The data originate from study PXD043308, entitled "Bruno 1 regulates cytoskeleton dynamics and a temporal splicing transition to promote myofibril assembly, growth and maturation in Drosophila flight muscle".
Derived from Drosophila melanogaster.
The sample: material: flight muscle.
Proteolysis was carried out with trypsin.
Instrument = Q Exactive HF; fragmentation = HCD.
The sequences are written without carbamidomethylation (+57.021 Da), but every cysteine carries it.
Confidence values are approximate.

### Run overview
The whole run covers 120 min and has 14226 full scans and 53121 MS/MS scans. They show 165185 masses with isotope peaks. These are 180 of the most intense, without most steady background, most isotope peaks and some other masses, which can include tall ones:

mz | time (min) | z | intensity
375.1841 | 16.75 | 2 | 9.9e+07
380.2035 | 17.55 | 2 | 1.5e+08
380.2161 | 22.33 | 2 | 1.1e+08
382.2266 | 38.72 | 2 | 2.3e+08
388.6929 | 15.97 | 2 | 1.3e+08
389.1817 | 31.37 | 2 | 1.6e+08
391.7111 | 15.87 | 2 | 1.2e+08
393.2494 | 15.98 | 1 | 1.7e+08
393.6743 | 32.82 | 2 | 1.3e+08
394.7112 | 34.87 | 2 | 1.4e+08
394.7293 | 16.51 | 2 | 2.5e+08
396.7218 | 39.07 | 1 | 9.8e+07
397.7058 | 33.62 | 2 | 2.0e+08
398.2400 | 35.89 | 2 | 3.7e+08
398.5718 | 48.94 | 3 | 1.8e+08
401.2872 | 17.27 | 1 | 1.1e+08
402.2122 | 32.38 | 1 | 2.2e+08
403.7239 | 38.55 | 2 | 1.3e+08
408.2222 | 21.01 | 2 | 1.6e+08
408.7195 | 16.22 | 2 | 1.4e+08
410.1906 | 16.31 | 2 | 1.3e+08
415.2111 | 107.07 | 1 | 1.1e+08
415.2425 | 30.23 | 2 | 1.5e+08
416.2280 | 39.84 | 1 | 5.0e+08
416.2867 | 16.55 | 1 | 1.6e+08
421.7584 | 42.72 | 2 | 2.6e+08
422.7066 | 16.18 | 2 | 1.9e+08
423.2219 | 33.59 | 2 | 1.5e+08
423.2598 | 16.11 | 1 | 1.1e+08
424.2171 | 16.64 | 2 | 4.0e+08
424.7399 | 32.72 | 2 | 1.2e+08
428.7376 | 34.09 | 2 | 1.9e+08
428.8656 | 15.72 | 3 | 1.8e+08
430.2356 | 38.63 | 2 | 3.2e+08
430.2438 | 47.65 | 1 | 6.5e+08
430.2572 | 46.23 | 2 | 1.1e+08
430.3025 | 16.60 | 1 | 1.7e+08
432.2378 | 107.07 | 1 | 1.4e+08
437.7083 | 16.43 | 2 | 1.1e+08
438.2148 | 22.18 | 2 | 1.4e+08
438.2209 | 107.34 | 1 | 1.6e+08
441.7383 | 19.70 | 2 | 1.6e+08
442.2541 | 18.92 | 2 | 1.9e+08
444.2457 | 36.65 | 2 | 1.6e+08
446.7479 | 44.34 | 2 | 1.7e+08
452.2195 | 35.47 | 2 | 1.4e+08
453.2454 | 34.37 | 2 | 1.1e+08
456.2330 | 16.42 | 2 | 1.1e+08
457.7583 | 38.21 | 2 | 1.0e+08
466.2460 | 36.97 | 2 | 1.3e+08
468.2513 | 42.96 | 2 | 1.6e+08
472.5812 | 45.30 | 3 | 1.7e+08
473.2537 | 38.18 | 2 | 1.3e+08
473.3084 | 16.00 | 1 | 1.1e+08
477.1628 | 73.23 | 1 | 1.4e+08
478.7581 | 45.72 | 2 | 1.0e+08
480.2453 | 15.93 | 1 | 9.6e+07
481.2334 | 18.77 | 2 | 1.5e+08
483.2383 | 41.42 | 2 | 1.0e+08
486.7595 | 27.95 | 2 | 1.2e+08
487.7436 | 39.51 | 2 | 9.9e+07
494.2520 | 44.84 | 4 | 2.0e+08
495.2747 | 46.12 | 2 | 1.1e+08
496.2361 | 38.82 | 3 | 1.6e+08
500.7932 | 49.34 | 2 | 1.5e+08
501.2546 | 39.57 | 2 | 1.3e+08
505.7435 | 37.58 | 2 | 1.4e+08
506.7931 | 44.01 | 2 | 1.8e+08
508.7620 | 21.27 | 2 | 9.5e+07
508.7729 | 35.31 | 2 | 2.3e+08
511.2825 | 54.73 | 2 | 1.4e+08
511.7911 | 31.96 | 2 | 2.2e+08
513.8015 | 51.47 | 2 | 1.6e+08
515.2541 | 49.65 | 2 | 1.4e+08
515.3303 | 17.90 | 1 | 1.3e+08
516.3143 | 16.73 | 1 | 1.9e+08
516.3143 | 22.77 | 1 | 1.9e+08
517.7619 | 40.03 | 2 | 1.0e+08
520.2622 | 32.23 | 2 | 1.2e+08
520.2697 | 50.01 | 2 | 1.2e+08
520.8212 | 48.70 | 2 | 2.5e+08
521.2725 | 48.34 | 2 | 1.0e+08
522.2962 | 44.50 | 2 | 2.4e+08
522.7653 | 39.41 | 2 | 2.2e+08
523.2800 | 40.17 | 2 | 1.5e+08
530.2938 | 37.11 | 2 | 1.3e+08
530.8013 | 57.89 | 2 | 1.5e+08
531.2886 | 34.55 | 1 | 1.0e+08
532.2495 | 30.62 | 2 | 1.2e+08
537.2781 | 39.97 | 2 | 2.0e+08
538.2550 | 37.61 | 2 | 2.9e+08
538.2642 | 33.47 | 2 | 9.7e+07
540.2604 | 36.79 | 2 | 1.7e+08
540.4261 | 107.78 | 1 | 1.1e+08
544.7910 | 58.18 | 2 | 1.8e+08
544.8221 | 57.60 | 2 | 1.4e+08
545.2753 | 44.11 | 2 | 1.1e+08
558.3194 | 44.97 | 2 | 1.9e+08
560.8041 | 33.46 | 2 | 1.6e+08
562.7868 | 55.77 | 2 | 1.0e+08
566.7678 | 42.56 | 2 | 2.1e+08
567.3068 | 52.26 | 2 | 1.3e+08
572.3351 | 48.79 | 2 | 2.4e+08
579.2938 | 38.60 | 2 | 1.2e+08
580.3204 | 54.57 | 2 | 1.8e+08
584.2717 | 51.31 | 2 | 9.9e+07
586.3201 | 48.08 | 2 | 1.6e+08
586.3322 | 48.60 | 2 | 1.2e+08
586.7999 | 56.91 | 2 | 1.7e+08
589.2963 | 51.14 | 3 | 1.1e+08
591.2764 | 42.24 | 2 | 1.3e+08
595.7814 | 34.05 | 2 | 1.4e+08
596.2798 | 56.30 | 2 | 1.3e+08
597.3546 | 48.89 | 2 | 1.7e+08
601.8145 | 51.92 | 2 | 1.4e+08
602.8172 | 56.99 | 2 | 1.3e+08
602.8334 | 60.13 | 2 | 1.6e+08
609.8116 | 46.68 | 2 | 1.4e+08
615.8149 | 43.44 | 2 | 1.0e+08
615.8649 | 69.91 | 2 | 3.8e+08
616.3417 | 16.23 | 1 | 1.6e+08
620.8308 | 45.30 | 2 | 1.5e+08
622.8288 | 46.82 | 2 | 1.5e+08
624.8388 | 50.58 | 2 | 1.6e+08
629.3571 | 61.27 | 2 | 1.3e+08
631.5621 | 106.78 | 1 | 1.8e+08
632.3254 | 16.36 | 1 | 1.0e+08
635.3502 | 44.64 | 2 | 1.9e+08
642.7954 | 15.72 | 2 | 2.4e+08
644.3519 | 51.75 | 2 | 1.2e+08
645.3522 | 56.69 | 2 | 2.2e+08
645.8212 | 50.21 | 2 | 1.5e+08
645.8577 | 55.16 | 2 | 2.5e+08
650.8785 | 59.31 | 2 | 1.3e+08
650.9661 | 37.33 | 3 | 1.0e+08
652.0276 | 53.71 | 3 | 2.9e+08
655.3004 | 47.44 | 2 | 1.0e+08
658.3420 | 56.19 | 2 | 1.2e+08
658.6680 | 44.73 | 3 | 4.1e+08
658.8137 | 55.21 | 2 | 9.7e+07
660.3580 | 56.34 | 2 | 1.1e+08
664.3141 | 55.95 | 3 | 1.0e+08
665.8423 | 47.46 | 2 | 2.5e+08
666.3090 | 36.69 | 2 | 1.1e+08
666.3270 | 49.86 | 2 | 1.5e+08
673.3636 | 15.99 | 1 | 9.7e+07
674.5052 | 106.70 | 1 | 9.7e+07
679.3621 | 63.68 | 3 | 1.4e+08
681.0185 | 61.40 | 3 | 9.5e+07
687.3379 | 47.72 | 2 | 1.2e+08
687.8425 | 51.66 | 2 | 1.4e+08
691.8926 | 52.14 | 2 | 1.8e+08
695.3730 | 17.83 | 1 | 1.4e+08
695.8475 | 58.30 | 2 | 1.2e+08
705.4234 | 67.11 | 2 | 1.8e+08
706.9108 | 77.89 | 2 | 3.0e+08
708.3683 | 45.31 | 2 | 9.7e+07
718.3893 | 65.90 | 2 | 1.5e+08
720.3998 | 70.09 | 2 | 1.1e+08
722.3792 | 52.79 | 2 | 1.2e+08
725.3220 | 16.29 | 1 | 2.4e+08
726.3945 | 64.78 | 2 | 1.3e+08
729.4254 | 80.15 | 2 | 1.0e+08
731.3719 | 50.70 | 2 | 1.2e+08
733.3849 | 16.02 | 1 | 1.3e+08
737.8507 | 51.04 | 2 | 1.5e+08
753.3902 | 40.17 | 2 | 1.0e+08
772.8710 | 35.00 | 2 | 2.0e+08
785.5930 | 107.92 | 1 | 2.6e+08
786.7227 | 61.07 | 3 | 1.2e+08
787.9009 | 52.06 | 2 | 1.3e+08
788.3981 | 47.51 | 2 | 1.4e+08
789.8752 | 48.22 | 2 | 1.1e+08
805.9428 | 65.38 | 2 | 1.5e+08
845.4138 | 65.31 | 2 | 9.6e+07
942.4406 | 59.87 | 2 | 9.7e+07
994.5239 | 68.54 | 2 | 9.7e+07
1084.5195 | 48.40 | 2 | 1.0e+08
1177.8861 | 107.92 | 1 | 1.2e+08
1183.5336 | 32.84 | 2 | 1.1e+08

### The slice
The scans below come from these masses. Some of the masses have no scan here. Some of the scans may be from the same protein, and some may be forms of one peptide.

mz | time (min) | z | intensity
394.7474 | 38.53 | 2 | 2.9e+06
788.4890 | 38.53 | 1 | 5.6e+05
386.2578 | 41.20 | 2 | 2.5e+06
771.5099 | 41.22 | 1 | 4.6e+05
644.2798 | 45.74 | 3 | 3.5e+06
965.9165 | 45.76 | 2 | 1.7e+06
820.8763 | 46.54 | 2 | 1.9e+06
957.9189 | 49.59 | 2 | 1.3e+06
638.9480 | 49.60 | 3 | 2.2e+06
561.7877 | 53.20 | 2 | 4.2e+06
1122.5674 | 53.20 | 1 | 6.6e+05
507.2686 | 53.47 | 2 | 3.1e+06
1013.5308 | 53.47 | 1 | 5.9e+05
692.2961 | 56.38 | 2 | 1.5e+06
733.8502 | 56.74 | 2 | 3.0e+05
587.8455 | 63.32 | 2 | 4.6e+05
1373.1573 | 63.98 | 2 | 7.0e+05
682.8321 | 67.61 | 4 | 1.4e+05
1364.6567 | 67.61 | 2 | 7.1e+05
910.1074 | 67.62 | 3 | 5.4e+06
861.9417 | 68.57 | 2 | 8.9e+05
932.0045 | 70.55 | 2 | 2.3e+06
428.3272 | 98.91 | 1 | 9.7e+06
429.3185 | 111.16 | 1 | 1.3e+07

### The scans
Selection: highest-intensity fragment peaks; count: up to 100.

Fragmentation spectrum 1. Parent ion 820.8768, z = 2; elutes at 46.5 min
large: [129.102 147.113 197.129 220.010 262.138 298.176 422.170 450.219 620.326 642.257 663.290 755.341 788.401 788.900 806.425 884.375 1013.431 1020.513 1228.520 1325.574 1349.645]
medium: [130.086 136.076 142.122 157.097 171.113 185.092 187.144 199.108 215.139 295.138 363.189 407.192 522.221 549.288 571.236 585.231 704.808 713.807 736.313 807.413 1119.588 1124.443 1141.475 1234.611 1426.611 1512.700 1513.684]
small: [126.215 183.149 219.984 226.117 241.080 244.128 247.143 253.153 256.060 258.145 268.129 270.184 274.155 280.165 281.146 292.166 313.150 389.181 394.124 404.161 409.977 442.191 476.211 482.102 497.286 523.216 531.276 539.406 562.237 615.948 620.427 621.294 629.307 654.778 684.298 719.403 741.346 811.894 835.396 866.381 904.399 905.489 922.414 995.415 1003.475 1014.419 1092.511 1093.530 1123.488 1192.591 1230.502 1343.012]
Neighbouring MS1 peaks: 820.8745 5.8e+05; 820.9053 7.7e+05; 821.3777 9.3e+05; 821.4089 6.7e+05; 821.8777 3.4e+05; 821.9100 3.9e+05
First choice: ITTPSQEELGYCDK
Assignment confidence: 0.99
Other contenders: none
Protein: T-complex protein 1 subunit theta (CCT8, Q7K3J0)
Explained peaks: y1-H2O = 129.10, b2-H2O = 197.13, y11 = 1325.57, y5 = 642.26, y11²⁺ = 663.29, y10 = 1228.52, y6 = 755.34, y2 = 262.14, y8 = 1013.43, y3 = 422.17, b3-H2O = 298.18, y1 = 147.11, y7 = 884.38, int. PS = 185.09, y12-H2O²⁺ = 704.81, y12²⁺ = 713.81, Imm-Y = 136.08, a2 = 187.14, y9 = 1141.48, b2 = 215.14, y12 = 1426.61, int. PS-CO = 157.10, int. PSQ-H2O = 295.14, y4 = 585.23, y9-NH3 = 1124.44, int. LG = 171.11, y1-NH3 = 130.09, y9²⁺ = 571.24, int. TP = 199.11, int. PSQ = 313.15, int. PSQE = 442.19, y7-H2O = 866.38, y8-H2O = 995.42, y9-H2O²⁺ = 562.24, y9-H2O = 1123.49, y2-H2O = 244.13, y11-NH3²⁺ = 654.78, y3-H2O = 404.16
Likely interfering peptide: KYDDVDVSVAVSTDK/2 at m/z 820.91, with b2 = 292.17, y3 = 363.19, b3 = 407.19, y4 = 450.22, b4 = 522.22, y5 = 549.29, y6 = 620.33, b6 = 736.31, y8 = 806.43, y9 = 905.49, b8 = 922.41, y10 = 1020.51, y11 = 1119.59, y12 = 1234.61, y13 = 1349.65, y14 = 1512.70

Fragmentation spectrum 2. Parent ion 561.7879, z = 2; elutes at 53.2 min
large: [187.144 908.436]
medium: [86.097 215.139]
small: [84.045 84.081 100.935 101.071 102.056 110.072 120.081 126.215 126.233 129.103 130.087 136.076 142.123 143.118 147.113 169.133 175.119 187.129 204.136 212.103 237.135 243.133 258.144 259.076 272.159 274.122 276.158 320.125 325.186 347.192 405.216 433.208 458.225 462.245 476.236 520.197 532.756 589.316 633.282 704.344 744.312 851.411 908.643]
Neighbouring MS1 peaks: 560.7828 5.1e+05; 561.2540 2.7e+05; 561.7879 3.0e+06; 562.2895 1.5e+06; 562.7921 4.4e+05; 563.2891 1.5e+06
First choice: TIGFDIEAEK
Assignment confidence: 0.99
Other contenders: none
Protein: T-complex protein 1 subunit theta (CCT8, Q7K3J0)
Explained peaks: a2 = 187.14, y8 = 908.44, Imm-L/I = 86.10, b2 = 215.14, y3 = 347.19, Imm-F = 120.08, y4 = 476.24, y1 = 147.11, y5 = 589.32, int. GFD = 320.13, y6 = 704.34, Imm-K-NH3 = 84.08, y1-H2O = 129.10, y1-NH3 = 130.09, b3 = 272.16, Imm-E-H2O = 84.05, y2 = 276.16, y7 = 851.41, y4-H2O = 458.23, y2-H2O = 258.14, int. IGFD = 433.21, Imm-E = 102.06, int. IE = 243.13

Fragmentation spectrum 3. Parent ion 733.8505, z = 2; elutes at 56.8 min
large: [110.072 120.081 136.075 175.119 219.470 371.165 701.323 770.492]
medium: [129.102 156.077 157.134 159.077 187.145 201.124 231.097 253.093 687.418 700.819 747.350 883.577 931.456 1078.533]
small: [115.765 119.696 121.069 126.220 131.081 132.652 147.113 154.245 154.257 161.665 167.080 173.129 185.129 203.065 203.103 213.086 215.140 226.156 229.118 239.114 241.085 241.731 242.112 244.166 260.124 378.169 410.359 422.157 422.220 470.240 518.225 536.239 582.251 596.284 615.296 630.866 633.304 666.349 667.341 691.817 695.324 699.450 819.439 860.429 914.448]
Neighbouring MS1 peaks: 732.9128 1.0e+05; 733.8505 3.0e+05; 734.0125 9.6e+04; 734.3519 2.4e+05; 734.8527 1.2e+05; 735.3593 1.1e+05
First choice: SATEFAINYVNTH
Assignment confidence: 0.99
Other contenders: none
Protein: Pyruvate dehydrogenase E1 component subunit alpha (Pdha1, Q7KVX1)
Explained peaks: Imm-H = 110.07, Imm-Y = 136.08, Imm-F = 120.08, y3 = 371.17, y1 = 156.08, y6 = 747.35, y9 = 1078.53, y8 = 931.46, b2 = 159.08, y7 = 860.43, b3-H2O = 242.11, a2 = 131.08, y5 = 633.30, y4 = 470.24, y8-NH3 = 914.45, int. TEF = 378.17, b5-H2O = 518.23, b5 = 536.24, b3 = 260.12, y5-H2O = 615.30, y2-H2O = 239.11

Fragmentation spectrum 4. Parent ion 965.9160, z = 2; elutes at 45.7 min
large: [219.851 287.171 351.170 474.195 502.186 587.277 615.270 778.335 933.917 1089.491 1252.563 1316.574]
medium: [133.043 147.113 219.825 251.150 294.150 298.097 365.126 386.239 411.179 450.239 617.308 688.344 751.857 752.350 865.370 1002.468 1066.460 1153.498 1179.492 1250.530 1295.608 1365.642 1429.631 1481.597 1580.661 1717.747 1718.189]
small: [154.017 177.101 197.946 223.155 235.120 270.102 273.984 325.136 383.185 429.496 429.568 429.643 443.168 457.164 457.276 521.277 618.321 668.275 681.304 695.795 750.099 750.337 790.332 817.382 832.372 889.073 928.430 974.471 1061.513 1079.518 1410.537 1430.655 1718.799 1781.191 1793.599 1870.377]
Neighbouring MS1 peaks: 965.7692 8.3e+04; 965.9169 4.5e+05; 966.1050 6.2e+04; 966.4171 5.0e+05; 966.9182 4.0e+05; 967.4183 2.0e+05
First choice: GFCHLYSGQEACAVGM(ox)K
Assignment confidence: 0.99
Other contenders: none
Protein: Pyruvate dehydrogenase E1 component subunit alpha (Pdha1, Q7KVX1)
Explained peaks: b5 = 615.27, y12-CH4SO = 1252.56, a5 = 587.28, y3 = 351.17, y3-CH4SO = 287.17, b4 = 502.19, y12 = 1316.57, b6 = 778.34, a4 = 474.20, precursor-CH4SO²⁺ = 933.92, y13-CH4SO = 1365.64, int. CHL = 411.18, y10-CH4SO = 1002.47, y11 = 1153.50, y7 = 752.35, b10 = 1179.49, y10 = 1066.46, y1 = 147.11, y4-CH4SO = 386.24, b7 = 865.37, y2 = 294.15, Imm-C(cam) = 133.04, b14 = 1580.66, y4 = 450.24, b13 = 1481.60, b3 = 365.13, y13 = 1429.63, b11 = 1250.53, y7-CH4SO = 688.34, y6-CH4SO = 617.31, y6 = 681.30, a6 = 750.34, y5 = 521.28, y5-CH4SO = 457.28, a2 = 177.10

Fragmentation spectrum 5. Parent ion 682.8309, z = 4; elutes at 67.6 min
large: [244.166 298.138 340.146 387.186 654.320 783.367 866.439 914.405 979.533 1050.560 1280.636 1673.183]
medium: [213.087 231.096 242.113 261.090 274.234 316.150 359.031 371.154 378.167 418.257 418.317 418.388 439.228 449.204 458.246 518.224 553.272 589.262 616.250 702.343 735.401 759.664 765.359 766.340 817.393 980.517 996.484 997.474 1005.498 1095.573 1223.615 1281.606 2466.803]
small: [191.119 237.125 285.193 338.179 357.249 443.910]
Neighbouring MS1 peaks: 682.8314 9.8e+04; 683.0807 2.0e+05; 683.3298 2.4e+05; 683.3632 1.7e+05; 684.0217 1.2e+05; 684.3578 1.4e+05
First choice: SATEFAINYVNTHGPLVMETNTYR
Assignment confidence: 0.90
Other contenders: none
Protein: Pyruvate dehydrogenase E1 component subunit alpha (Pdha1, Q7KVX1)
Explained peaks: y15²⁺ = 866.44, y6 = 783.37, y5 = 654.32, y7 = 914.41, y11 = 1280.64, y4 = 553.27, b4-H2O = 371.15, b6-H2O = 589.26, y3 = 439.23, int. TE = 231.10, b5-H2O = 518.22, y17-NH3²⁺ = 996.48, b7-H2O = 702.34, b3-H2O = 242.11, b9 = 997.47, int. ATEF = 449.20, int. TEF = 378.17, int. ME = 261.09, y6-H2O = 765.36, y10 = 1223.62, int. TE-H2O = 213.09, y6-NH3 = 766.34, y2 = 338.18
Likely interfering peptide: DSLALMQSYLPK/2 at m/z 683.36, with y2 = 244.17, b3 = 316.15, y3 = 357.25, b4 = 387.19, y6 = 735.40, y8 = 979.53

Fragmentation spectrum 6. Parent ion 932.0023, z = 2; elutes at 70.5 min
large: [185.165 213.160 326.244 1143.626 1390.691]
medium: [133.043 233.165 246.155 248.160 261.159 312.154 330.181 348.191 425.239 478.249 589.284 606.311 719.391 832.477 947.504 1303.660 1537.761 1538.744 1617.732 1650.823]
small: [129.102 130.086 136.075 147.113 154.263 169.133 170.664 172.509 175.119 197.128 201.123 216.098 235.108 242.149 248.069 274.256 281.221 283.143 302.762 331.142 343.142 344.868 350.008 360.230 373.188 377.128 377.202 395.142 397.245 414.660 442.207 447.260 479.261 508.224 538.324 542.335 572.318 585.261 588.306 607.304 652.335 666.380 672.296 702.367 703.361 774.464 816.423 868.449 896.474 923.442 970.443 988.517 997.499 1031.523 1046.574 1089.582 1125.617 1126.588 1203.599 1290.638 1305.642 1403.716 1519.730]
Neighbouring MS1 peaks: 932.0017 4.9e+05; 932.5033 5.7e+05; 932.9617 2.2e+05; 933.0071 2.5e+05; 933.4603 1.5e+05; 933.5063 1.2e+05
First choice: IVIFSCPVDIIQTETK
Assignment confidence: 0.99
Other contenders: none
Protein: T-complex protein 1 subunit theta (CCT8, Q7K3J0)
Explained peaks: y10 = 1143.63, b2 = 213.16, a2 = 185.17, y12 = 1390.69, b3 = 326.24, y13 = 1537.76, y6 = 719.39, y11 = 1303.66, y8 = 947.50, y5 = 606.31, int. IF = 261.16, y4 = 478.25, int. IF-CO = 233.17, y7 = 832.48, int. IFS = 348.19, y2 = 248.16, int. PVDI = 425.24, int. IFS-H2O = 330.18, y14 = 1650.82, Imm-C(cam) = 133.04, y5-NH3 = 589.28, int. PVD = 312.15, int. VIF = 360.23, y11²⁺ = 652.34, y1-H2O = 129.10, int. VIFS = 447.26, y10²⁺ = 572.32, int. IFSC = 508.22, int. PVDII = 538.32, b6-H2O = 702.37, int. PV-CO = 169.13, y13-H2O = 1519.73, y1 = 147.11, b10-H2O = 1126.59, int. SC = 248.07, int. PV = 197.13, y10-H2O = 1125.62, int. PVDIIQ = 666.38, y1-NH3 = 130.09, y9 = 1046.57, b9 = 1031.52, int. FS = 235.11, int. IQ = 242.15, y5-H2O = 588.31, b5-H2O = 542.34, y3 = 377.20

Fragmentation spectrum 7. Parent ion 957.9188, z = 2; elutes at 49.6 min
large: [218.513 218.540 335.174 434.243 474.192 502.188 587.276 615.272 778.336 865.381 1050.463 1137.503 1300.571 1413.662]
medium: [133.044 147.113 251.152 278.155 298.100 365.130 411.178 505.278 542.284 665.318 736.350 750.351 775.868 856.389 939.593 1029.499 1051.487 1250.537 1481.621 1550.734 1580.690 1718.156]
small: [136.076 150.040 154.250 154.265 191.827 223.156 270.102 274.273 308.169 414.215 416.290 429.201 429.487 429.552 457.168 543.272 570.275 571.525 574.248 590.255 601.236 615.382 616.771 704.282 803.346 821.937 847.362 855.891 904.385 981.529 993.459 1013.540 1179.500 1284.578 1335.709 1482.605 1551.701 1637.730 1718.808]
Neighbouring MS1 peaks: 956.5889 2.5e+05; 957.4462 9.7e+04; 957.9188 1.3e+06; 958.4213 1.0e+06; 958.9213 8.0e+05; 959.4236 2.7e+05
Against scan 4, this peptide measures about 15.99 Da lighter. The peaks in common include that scan's b5, b6, b7, b10, b11, b13, b14 and y1. Moved by the same mass: that scan's y2 to 278.16, y3 to 335.17, y4 to 434.24, y5 to 505.28, y6 to 665.32.
First choice: GFCHLYSGQEACAVGMK
Assignment confidence: 0.99
Other contenders: none
Protein: Pyruvate dehydrogenase E1 component subunit alpha (Pdha1, Q7KVX1)
Explained peaks: y12 = 1300.57, b5 = 615.27, y3 = 335.17, y11 = 1137.50, b4 = 502.19, a5 = 587.28, b9 = 1050.46, a4 = 474.19, y13 = 1413.66, y4 = 434.24, b6 = 778.34, b7 = 865.38, y5 = 505.28, y7 = 736.35, y1 = 147.11, y6 = 665.32, int. HL = 251.15, y14²⁺ = 775.87, y2 = 278.16, b14 = 1580.69, int. CH = 298.10, Imm-C(cam) = 133.04, b11 = 1250.54, y14 = 1550.73, b3 = 365.13, b13 = 1481.62, b7-H2O = 847.36, int. HL-CO = 223.16, b10²⁺ = 590.26, b10 = 1179.50, Imm-Y = 136.08, int. CH-CO = 270.10, b11-H2O²⁺ = 616.77, b8-H2O = 904.39, y9 = 993.46, y15²⁺ = 855.89, int. HLY = 414.22, int. CHLY = 574.25

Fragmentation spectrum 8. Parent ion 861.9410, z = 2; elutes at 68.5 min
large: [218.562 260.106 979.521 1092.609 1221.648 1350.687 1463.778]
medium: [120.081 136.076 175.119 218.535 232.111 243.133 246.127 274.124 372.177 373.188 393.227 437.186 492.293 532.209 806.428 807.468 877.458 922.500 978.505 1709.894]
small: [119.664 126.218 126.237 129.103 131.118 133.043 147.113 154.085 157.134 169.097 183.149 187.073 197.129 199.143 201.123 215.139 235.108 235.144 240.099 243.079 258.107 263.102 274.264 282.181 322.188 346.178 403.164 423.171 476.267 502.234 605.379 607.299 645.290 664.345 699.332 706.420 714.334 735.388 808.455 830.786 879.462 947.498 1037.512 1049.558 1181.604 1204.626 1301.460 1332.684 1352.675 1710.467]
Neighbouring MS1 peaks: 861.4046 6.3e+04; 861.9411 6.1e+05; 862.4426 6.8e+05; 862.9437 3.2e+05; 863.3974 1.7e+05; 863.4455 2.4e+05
First choice: VCIEELGDTTIVAFR
Assignment confidence: 0.99
Other contenders: none
Protein: T-complex protein 1 subunit theta (CCT8, Q7K3J0)
Explained peaks: y9 = 979.52, b2 = 260.11, y10 = 1092.61, y12 = 1350.69, y11 = 1221.65, y13 = 1463.78, int. CI = 274.12, y7 = 807.47, y1 = 175.12, y3 = 393.23, Imm-F = 120.08, int. CI-CO = 246.13, int. IE = 243.13, int. IEE = 372.18, b3 = 373.19, y4 = 492.29, y8 = 922.50, a2 = 232.11, int. CIEE = 532.21, int. CIE = 403.16, y6 = 706.42, int. TI = 215.14, Imm-C(cam) = 133.04, b4 = 502.23, y2 = 322.19, y12-H2O = 1332.68, int. TI-H2O = 197.13, y11-NH3 = 1204.63, y5 = 605.38

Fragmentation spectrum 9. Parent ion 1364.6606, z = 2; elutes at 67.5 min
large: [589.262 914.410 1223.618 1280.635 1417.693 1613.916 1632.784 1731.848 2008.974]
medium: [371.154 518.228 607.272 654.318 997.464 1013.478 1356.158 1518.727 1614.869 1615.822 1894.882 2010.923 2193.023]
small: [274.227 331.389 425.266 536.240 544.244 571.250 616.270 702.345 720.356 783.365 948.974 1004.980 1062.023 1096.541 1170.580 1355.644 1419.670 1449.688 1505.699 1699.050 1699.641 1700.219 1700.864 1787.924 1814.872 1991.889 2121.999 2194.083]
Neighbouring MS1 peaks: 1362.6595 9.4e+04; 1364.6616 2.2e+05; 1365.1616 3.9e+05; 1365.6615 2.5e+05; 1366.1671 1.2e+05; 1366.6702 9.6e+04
The same neutral mass as scan 5, at another charge and at about the same time. The peaks in common include that scan's b9, y5, y6, y7, y10 and y11.
First choice: SATEFAINYVNTHGPLVMETNTYR
Assignment confidence: 0.99
Other contenders: none
Protein: Pyruvate dehydrogenase E1 component subunit alpha (Pdha1, Q7KVX1)
Explained peaks: y11 = 1280.64, y14 = 1632.78, y10 = 1223.62, y12 = 1417.69, y17 = 2008.97, y7 = 914.41, y15 = 1731.85, b6-H2O = 589.26, precursor-NH3²⁺ = 1356.16, y13 = 1518.73, b6 = 607.27, y5 = 654.32, y16 = 1894.88, y8 = 1013.48, b5-H2O = 518.23, b9 = 997.46, b4-H2O = 371.15, precursor-H2O²⁺ = 1355.64, y6 = 783.37, b14 = 1505.70, y18 = 2122.00, y17²⁺ = 1004.98, b7 = 720.36, b7-H2O = 702.35, b10 = 1096.54, y17-NH3 = 1991.89, b17 = 1814.87, b5 = 536.24, y20²⁺ = 1170.58

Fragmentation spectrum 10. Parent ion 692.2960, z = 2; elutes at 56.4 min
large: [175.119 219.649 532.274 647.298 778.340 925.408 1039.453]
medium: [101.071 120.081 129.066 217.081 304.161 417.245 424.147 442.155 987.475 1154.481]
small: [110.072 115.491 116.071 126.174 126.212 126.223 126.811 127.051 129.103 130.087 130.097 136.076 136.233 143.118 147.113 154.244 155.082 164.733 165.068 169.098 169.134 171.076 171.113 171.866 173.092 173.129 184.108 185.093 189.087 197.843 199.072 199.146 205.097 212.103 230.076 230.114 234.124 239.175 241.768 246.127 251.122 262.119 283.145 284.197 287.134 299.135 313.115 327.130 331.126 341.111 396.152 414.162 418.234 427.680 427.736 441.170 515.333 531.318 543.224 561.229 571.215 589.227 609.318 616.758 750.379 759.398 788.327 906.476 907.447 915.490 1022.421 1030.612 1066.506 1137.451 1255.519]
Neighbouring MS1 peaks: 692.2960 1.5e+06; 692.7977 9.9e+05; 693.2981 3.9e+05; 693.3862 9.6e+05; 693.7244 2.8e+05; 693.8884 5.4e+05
First choice: GATDNFMDDIER
Assignment confidence: 0.99
Other contenders: none
Protein: T-complex protein 1 subunit theta (CCT8, Q7K3J0)
Explained peaks: y6 = 778.34, y5 = 647.30, y7 = 925.41, y8 = 1039.45, y1 = 175.12, y4 = 532.27, y3 = 417.25, y9 = 1154.48, b5-NH3 = 442.16, a2 = 101.07, Imm-F = 120.08, y2 = 304.16, int. TD = 217.08, b2 = 129.07, b3 = 230.11, b4-H2O = 327.13, y8-NH3 = 1022.42, int. TDN = 331.13, int. TDN-H2O = 313.12, b6-NH3 = 589.23, int. NF-CO = 234.12, int. TD-H2O = 199.07, y10 = 1255.52, int. DN = 230.08, b3-H2O = 212.10, int. AT-H2O = 155.08, y9-NH3 = 1137.45, b5-H2O = 441.17, int. NF = 262.12, int. AT = 173.09, int. TD-CO = 189.09, y2-NH3 = 287.13

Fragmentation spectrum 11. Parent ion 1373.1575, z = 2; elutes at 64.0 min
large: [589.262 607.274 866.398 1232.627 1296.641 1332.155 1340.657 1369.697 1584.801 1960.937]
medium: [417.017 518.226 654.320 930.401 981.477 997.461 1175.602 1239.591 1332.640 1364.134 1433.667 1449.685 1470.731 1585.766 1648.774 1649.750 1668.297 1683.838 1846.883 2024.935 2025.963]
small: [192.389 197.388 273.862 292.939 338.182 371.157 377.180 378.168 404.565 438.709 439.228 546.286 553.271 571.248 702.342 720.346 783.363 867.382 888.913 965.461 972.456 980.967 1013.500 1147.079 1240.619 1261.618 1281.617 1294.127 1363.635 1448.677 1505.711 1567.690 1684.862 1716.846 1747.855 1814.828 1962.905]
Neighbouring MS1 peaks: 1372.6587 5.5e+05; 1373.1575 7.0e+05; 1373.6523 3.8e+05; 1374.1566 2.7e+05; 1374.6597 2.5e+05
First choice: SATEFAINYVNTHGPLVM(ox)ETNTYR with an M+1 precursor
Assignment confidence: 0.99
Other contenders: none
Protein: Pyruvate dehydrogenase E1 component subunit alpha (Pdha1, Q7KVX1)
Explained peaks: y11-CH4SO = 1232.63, precursor-CH4SO²⁺ = 1340.66, y11 = 1296.64, b6 = 607.27, y7-CH4SO = 866.40, b6-H2O = 589.26, y17-CH4SO = 1960.94, y10-CH4SO = 1175.60, y15-CH4SO = 1683.84, precursor-NH3²⁺ = 1364.13, y14 = 1648.77, y12 = 1433.67, b9 = 997.46, y10 = 1239.59, b18²⁺ = 981.48, y5 = 654.32, y7 = 930.40, y13-CH4SO = 1470.73, b5-H2O = 518.23, y17 = 2024.94, b13 isotope = 1449.69, precursor-H2O²⁺ = 1363.64, b14 = 1505.71, y6 = 783.36, b13 = 1448.68, y15 = 1747.86, y3 = 439.23, b7 = 720.35, b4-H2O = 371.16, y2 = 338.18, int. TEF = 378.17, b18-H2O²⁺ = 972.46, b7-H2O = 702.34, y4 = 553.27, int. NYV = 377.18

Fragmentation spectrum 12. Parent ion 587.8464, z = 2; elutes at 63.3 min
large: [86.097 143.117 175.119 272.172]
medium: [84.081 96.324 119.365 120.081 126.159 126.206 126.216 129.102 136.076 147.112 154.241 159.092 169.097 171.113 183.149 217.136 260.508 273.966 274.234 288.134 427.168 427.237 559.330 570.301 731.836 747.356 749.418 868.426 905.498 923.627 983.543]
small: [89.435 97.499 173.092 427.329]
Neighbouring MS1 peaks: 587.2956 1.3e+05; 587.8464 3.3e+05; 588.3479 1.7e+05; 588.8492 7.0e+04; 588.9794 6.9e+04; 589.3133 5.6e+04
First choice: unknown

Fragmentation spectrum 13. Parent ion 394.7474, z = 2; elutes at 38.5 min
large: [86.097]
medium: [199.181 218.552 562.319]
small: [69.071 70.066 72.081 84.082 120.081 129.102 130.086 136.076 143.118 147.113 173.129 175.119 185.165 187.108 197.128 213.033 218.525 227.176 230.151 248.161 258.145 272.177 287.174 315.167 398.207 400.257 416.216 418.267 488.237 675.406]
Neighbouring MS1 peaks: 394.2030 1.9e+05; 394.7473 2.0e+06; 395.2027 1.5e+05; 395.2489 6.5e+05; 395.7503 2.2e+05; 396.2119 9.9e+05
First choice: ILGSGLTK
Assignment confidence: 0.99
Other contenders: none
Protein: T-complex protein 1 subunit theta (CCT8, Q7K3J0)
Explained peaks: Imm-L/I = 86.10, a2 = 199.18, y6 = 562.32, y2 = 248.16, y1 = 147.11, y1-H2O = 129.10, b2 = 227.18, y7 = 675.41, Imm-K-NH3 = 84.08, int. LGS = 258.15, y2-H2O = 230.15, int. LGSG = 315.17, y4 = 418.27, y4-H2O = 400.26, y1-NH3 = 130.09

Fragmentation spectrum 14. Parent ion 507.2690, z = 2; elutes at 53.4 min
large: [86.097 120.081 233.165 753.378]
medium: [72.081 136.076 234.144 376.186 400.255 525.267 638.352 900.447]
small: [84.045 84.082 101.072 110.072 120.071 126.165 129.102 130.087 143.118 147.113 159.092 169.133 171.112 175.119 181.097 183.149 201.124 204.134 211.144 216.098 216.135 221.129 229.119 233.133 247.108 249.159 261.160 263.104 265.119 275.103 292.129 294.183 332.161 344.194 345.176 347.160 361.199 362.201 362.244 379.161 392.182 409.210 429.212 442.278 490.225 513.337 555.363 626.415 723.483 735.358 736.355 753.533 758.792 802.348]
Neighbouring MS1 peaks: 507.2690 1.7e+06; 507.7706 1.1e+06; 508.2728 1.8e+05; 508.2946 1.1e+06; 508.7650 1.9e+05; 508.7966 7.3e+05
First choice: LFDLYQSK
Assignment confidence: 0.99
Other contenders: none
Protein: T-complex protein 1 subunit theta (CCT8, Q7K3J0)
Explained peaks: Imm-L/I = 86.10, Imm-F = 120.08, a2 = 233.17, y6 = 753.38, Imm-Y = 136.08, y4 = 525.27, b3 = 376.19, y5 = 638.35, y2 = 234.14, y7 = 900.45, y3 = 362.20, y3-NH3 = 345.18, b2 = 261.16, int. YQ = 292.13, y1-H2O = 129.10, y3-H2O = 344.19, y1 = 147.11, int. DLY = 392.18, Imm-K-NH3 = 84.08, int. DL = 229.12, int. DL-CO = 201.12, int. FD = 263.10, Imm-Q = 101.07, y1-NH3 = 130.09, Imm-Q-NH3 = 84.05, y6-NH3 = 736.36, int. QS = 216.10, int. YQS = 379.16, y2-H2O = 216.14

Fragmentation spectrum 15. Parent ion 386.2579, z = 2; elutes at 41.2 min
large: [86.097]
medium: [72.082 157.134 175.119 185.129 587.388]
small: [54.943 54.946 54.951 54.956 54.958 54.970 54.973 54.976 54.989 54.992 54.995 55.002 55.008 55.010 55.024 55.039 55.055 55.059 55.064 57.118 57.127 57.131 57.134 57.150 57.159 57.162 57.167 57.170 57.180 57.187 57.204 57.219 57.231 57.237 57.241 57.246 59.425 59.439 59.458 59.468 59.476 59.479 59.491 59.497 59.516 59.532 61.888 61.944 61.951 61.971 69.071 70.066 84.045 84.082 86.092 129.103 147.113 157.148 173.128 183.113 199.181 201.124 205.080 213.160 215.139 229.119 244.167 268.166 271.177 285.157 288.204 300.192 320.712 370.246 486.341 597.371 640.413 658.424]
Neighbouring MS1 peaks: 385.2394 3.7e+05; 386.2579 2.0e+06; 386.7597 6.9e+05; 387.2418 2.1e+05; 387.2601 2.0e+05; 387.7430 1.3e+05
First choice: IATVVIR
Assignment confidence: 0.98
Other contenders: none
Protein: T-complex protein 1 subunit theta (CCT8, Q7K3J0)
Explained peaks: Imm-L/I = 86.10, a2 = 157.13, b2 = 185.13, y5 = 587.39, y1 = 175.12, Imm-V = 72.08, y4 = 486.34, int. TV = 201.12, y6-H2O²⁺ = 320.71, int. TV-CO = 173.13, y6 = 658.42, y2-NH3 = 271.18, int. TV-H2O = 183.11, y6-H2O = 640.41, y3-NH3 = 370.25, y2 = 288.20, int. TVV = 300.19, b3-H2O = 268.17, int. VI = 213.16

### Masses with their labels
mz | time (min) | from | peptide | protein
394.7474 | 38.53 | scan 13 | ILGSGLTK | CCT8
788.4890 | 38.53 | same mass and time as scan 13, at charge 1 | ILGSGLTK | CCT8
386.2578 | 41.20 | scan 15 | IATVVIR | CCT8
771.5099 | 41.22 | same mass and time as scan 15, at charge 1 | IATVVIR | CCT8
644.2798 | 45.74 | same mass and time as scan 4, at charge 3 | GFCHLYSGQEACAVGM(ox)K | Pdha1
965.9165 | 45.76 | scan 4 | GFCHLYSGQEACAVGM(ox)K | Pdha1
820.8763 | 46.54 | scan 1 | ITTPSQEELGYCDK | CCT8
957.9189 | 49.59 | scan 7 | GFCHLYSGQEACAVGMK | Pdha1
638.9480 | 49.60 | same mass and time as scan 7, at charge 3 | GFCHLYSGQEACAVGMK | Pdha1
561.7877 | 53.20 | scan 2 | TIGFDIEAEK | CCT8
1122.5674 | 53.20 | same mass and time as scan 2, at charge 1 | TIGFDIEAEK | CCT8
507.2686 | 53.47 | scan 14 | LFDLYQSK | CCT8
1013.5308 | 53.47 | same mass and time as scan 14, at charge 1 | LFDLYQSK | CCT8
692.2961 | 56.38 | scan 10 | GATDNFMDDIER | CCT8
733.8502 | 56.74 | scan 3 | SATEFAINYVNTH | Pdha1
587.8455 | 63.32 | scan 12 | unknown | -
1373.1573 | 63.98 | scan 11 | SATEFAINYVNTHGPLVM(ox)ETNTYR with an M+1 precursor | Pdha1
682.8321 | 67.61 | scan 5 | SATEFAINYVNTHGPLVMETNTYR | Pdha1
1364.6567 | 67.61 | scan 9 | SATEFAINYVNTHGPLVMETNTYR | Pdha1
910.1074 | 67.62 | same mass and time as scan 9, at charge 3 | SATEFAINYVNTHGPLVMETNTYR | Pdha1
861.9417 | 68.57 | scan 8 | VCIEELGDTTIVAFR | CCT8
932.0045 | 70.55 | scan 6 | IVIFSCPVDIIQTETK | CCT8
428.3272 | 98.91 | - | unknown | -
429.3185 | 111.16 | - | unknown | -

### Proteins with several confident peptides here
- Scans 1, 2, 6, 8, 10, 13, 14 and 15: 8 peptides of T-complex protein 1 subunit theta (CCT8, Q7K3J0). These scans cover residues 207-214, 239-254, 336-364, 372-390, 478-487 and 498-505 of its 546 residues.
- Scans 3, 4, 5, 7, 9 and 11: 3 peptides of Pyruvate dehydrogenase E1 component subunit alpha (Pdha1, Q7KVX1). These scans cover residues 137-153 and 312-335 of its 443 residues.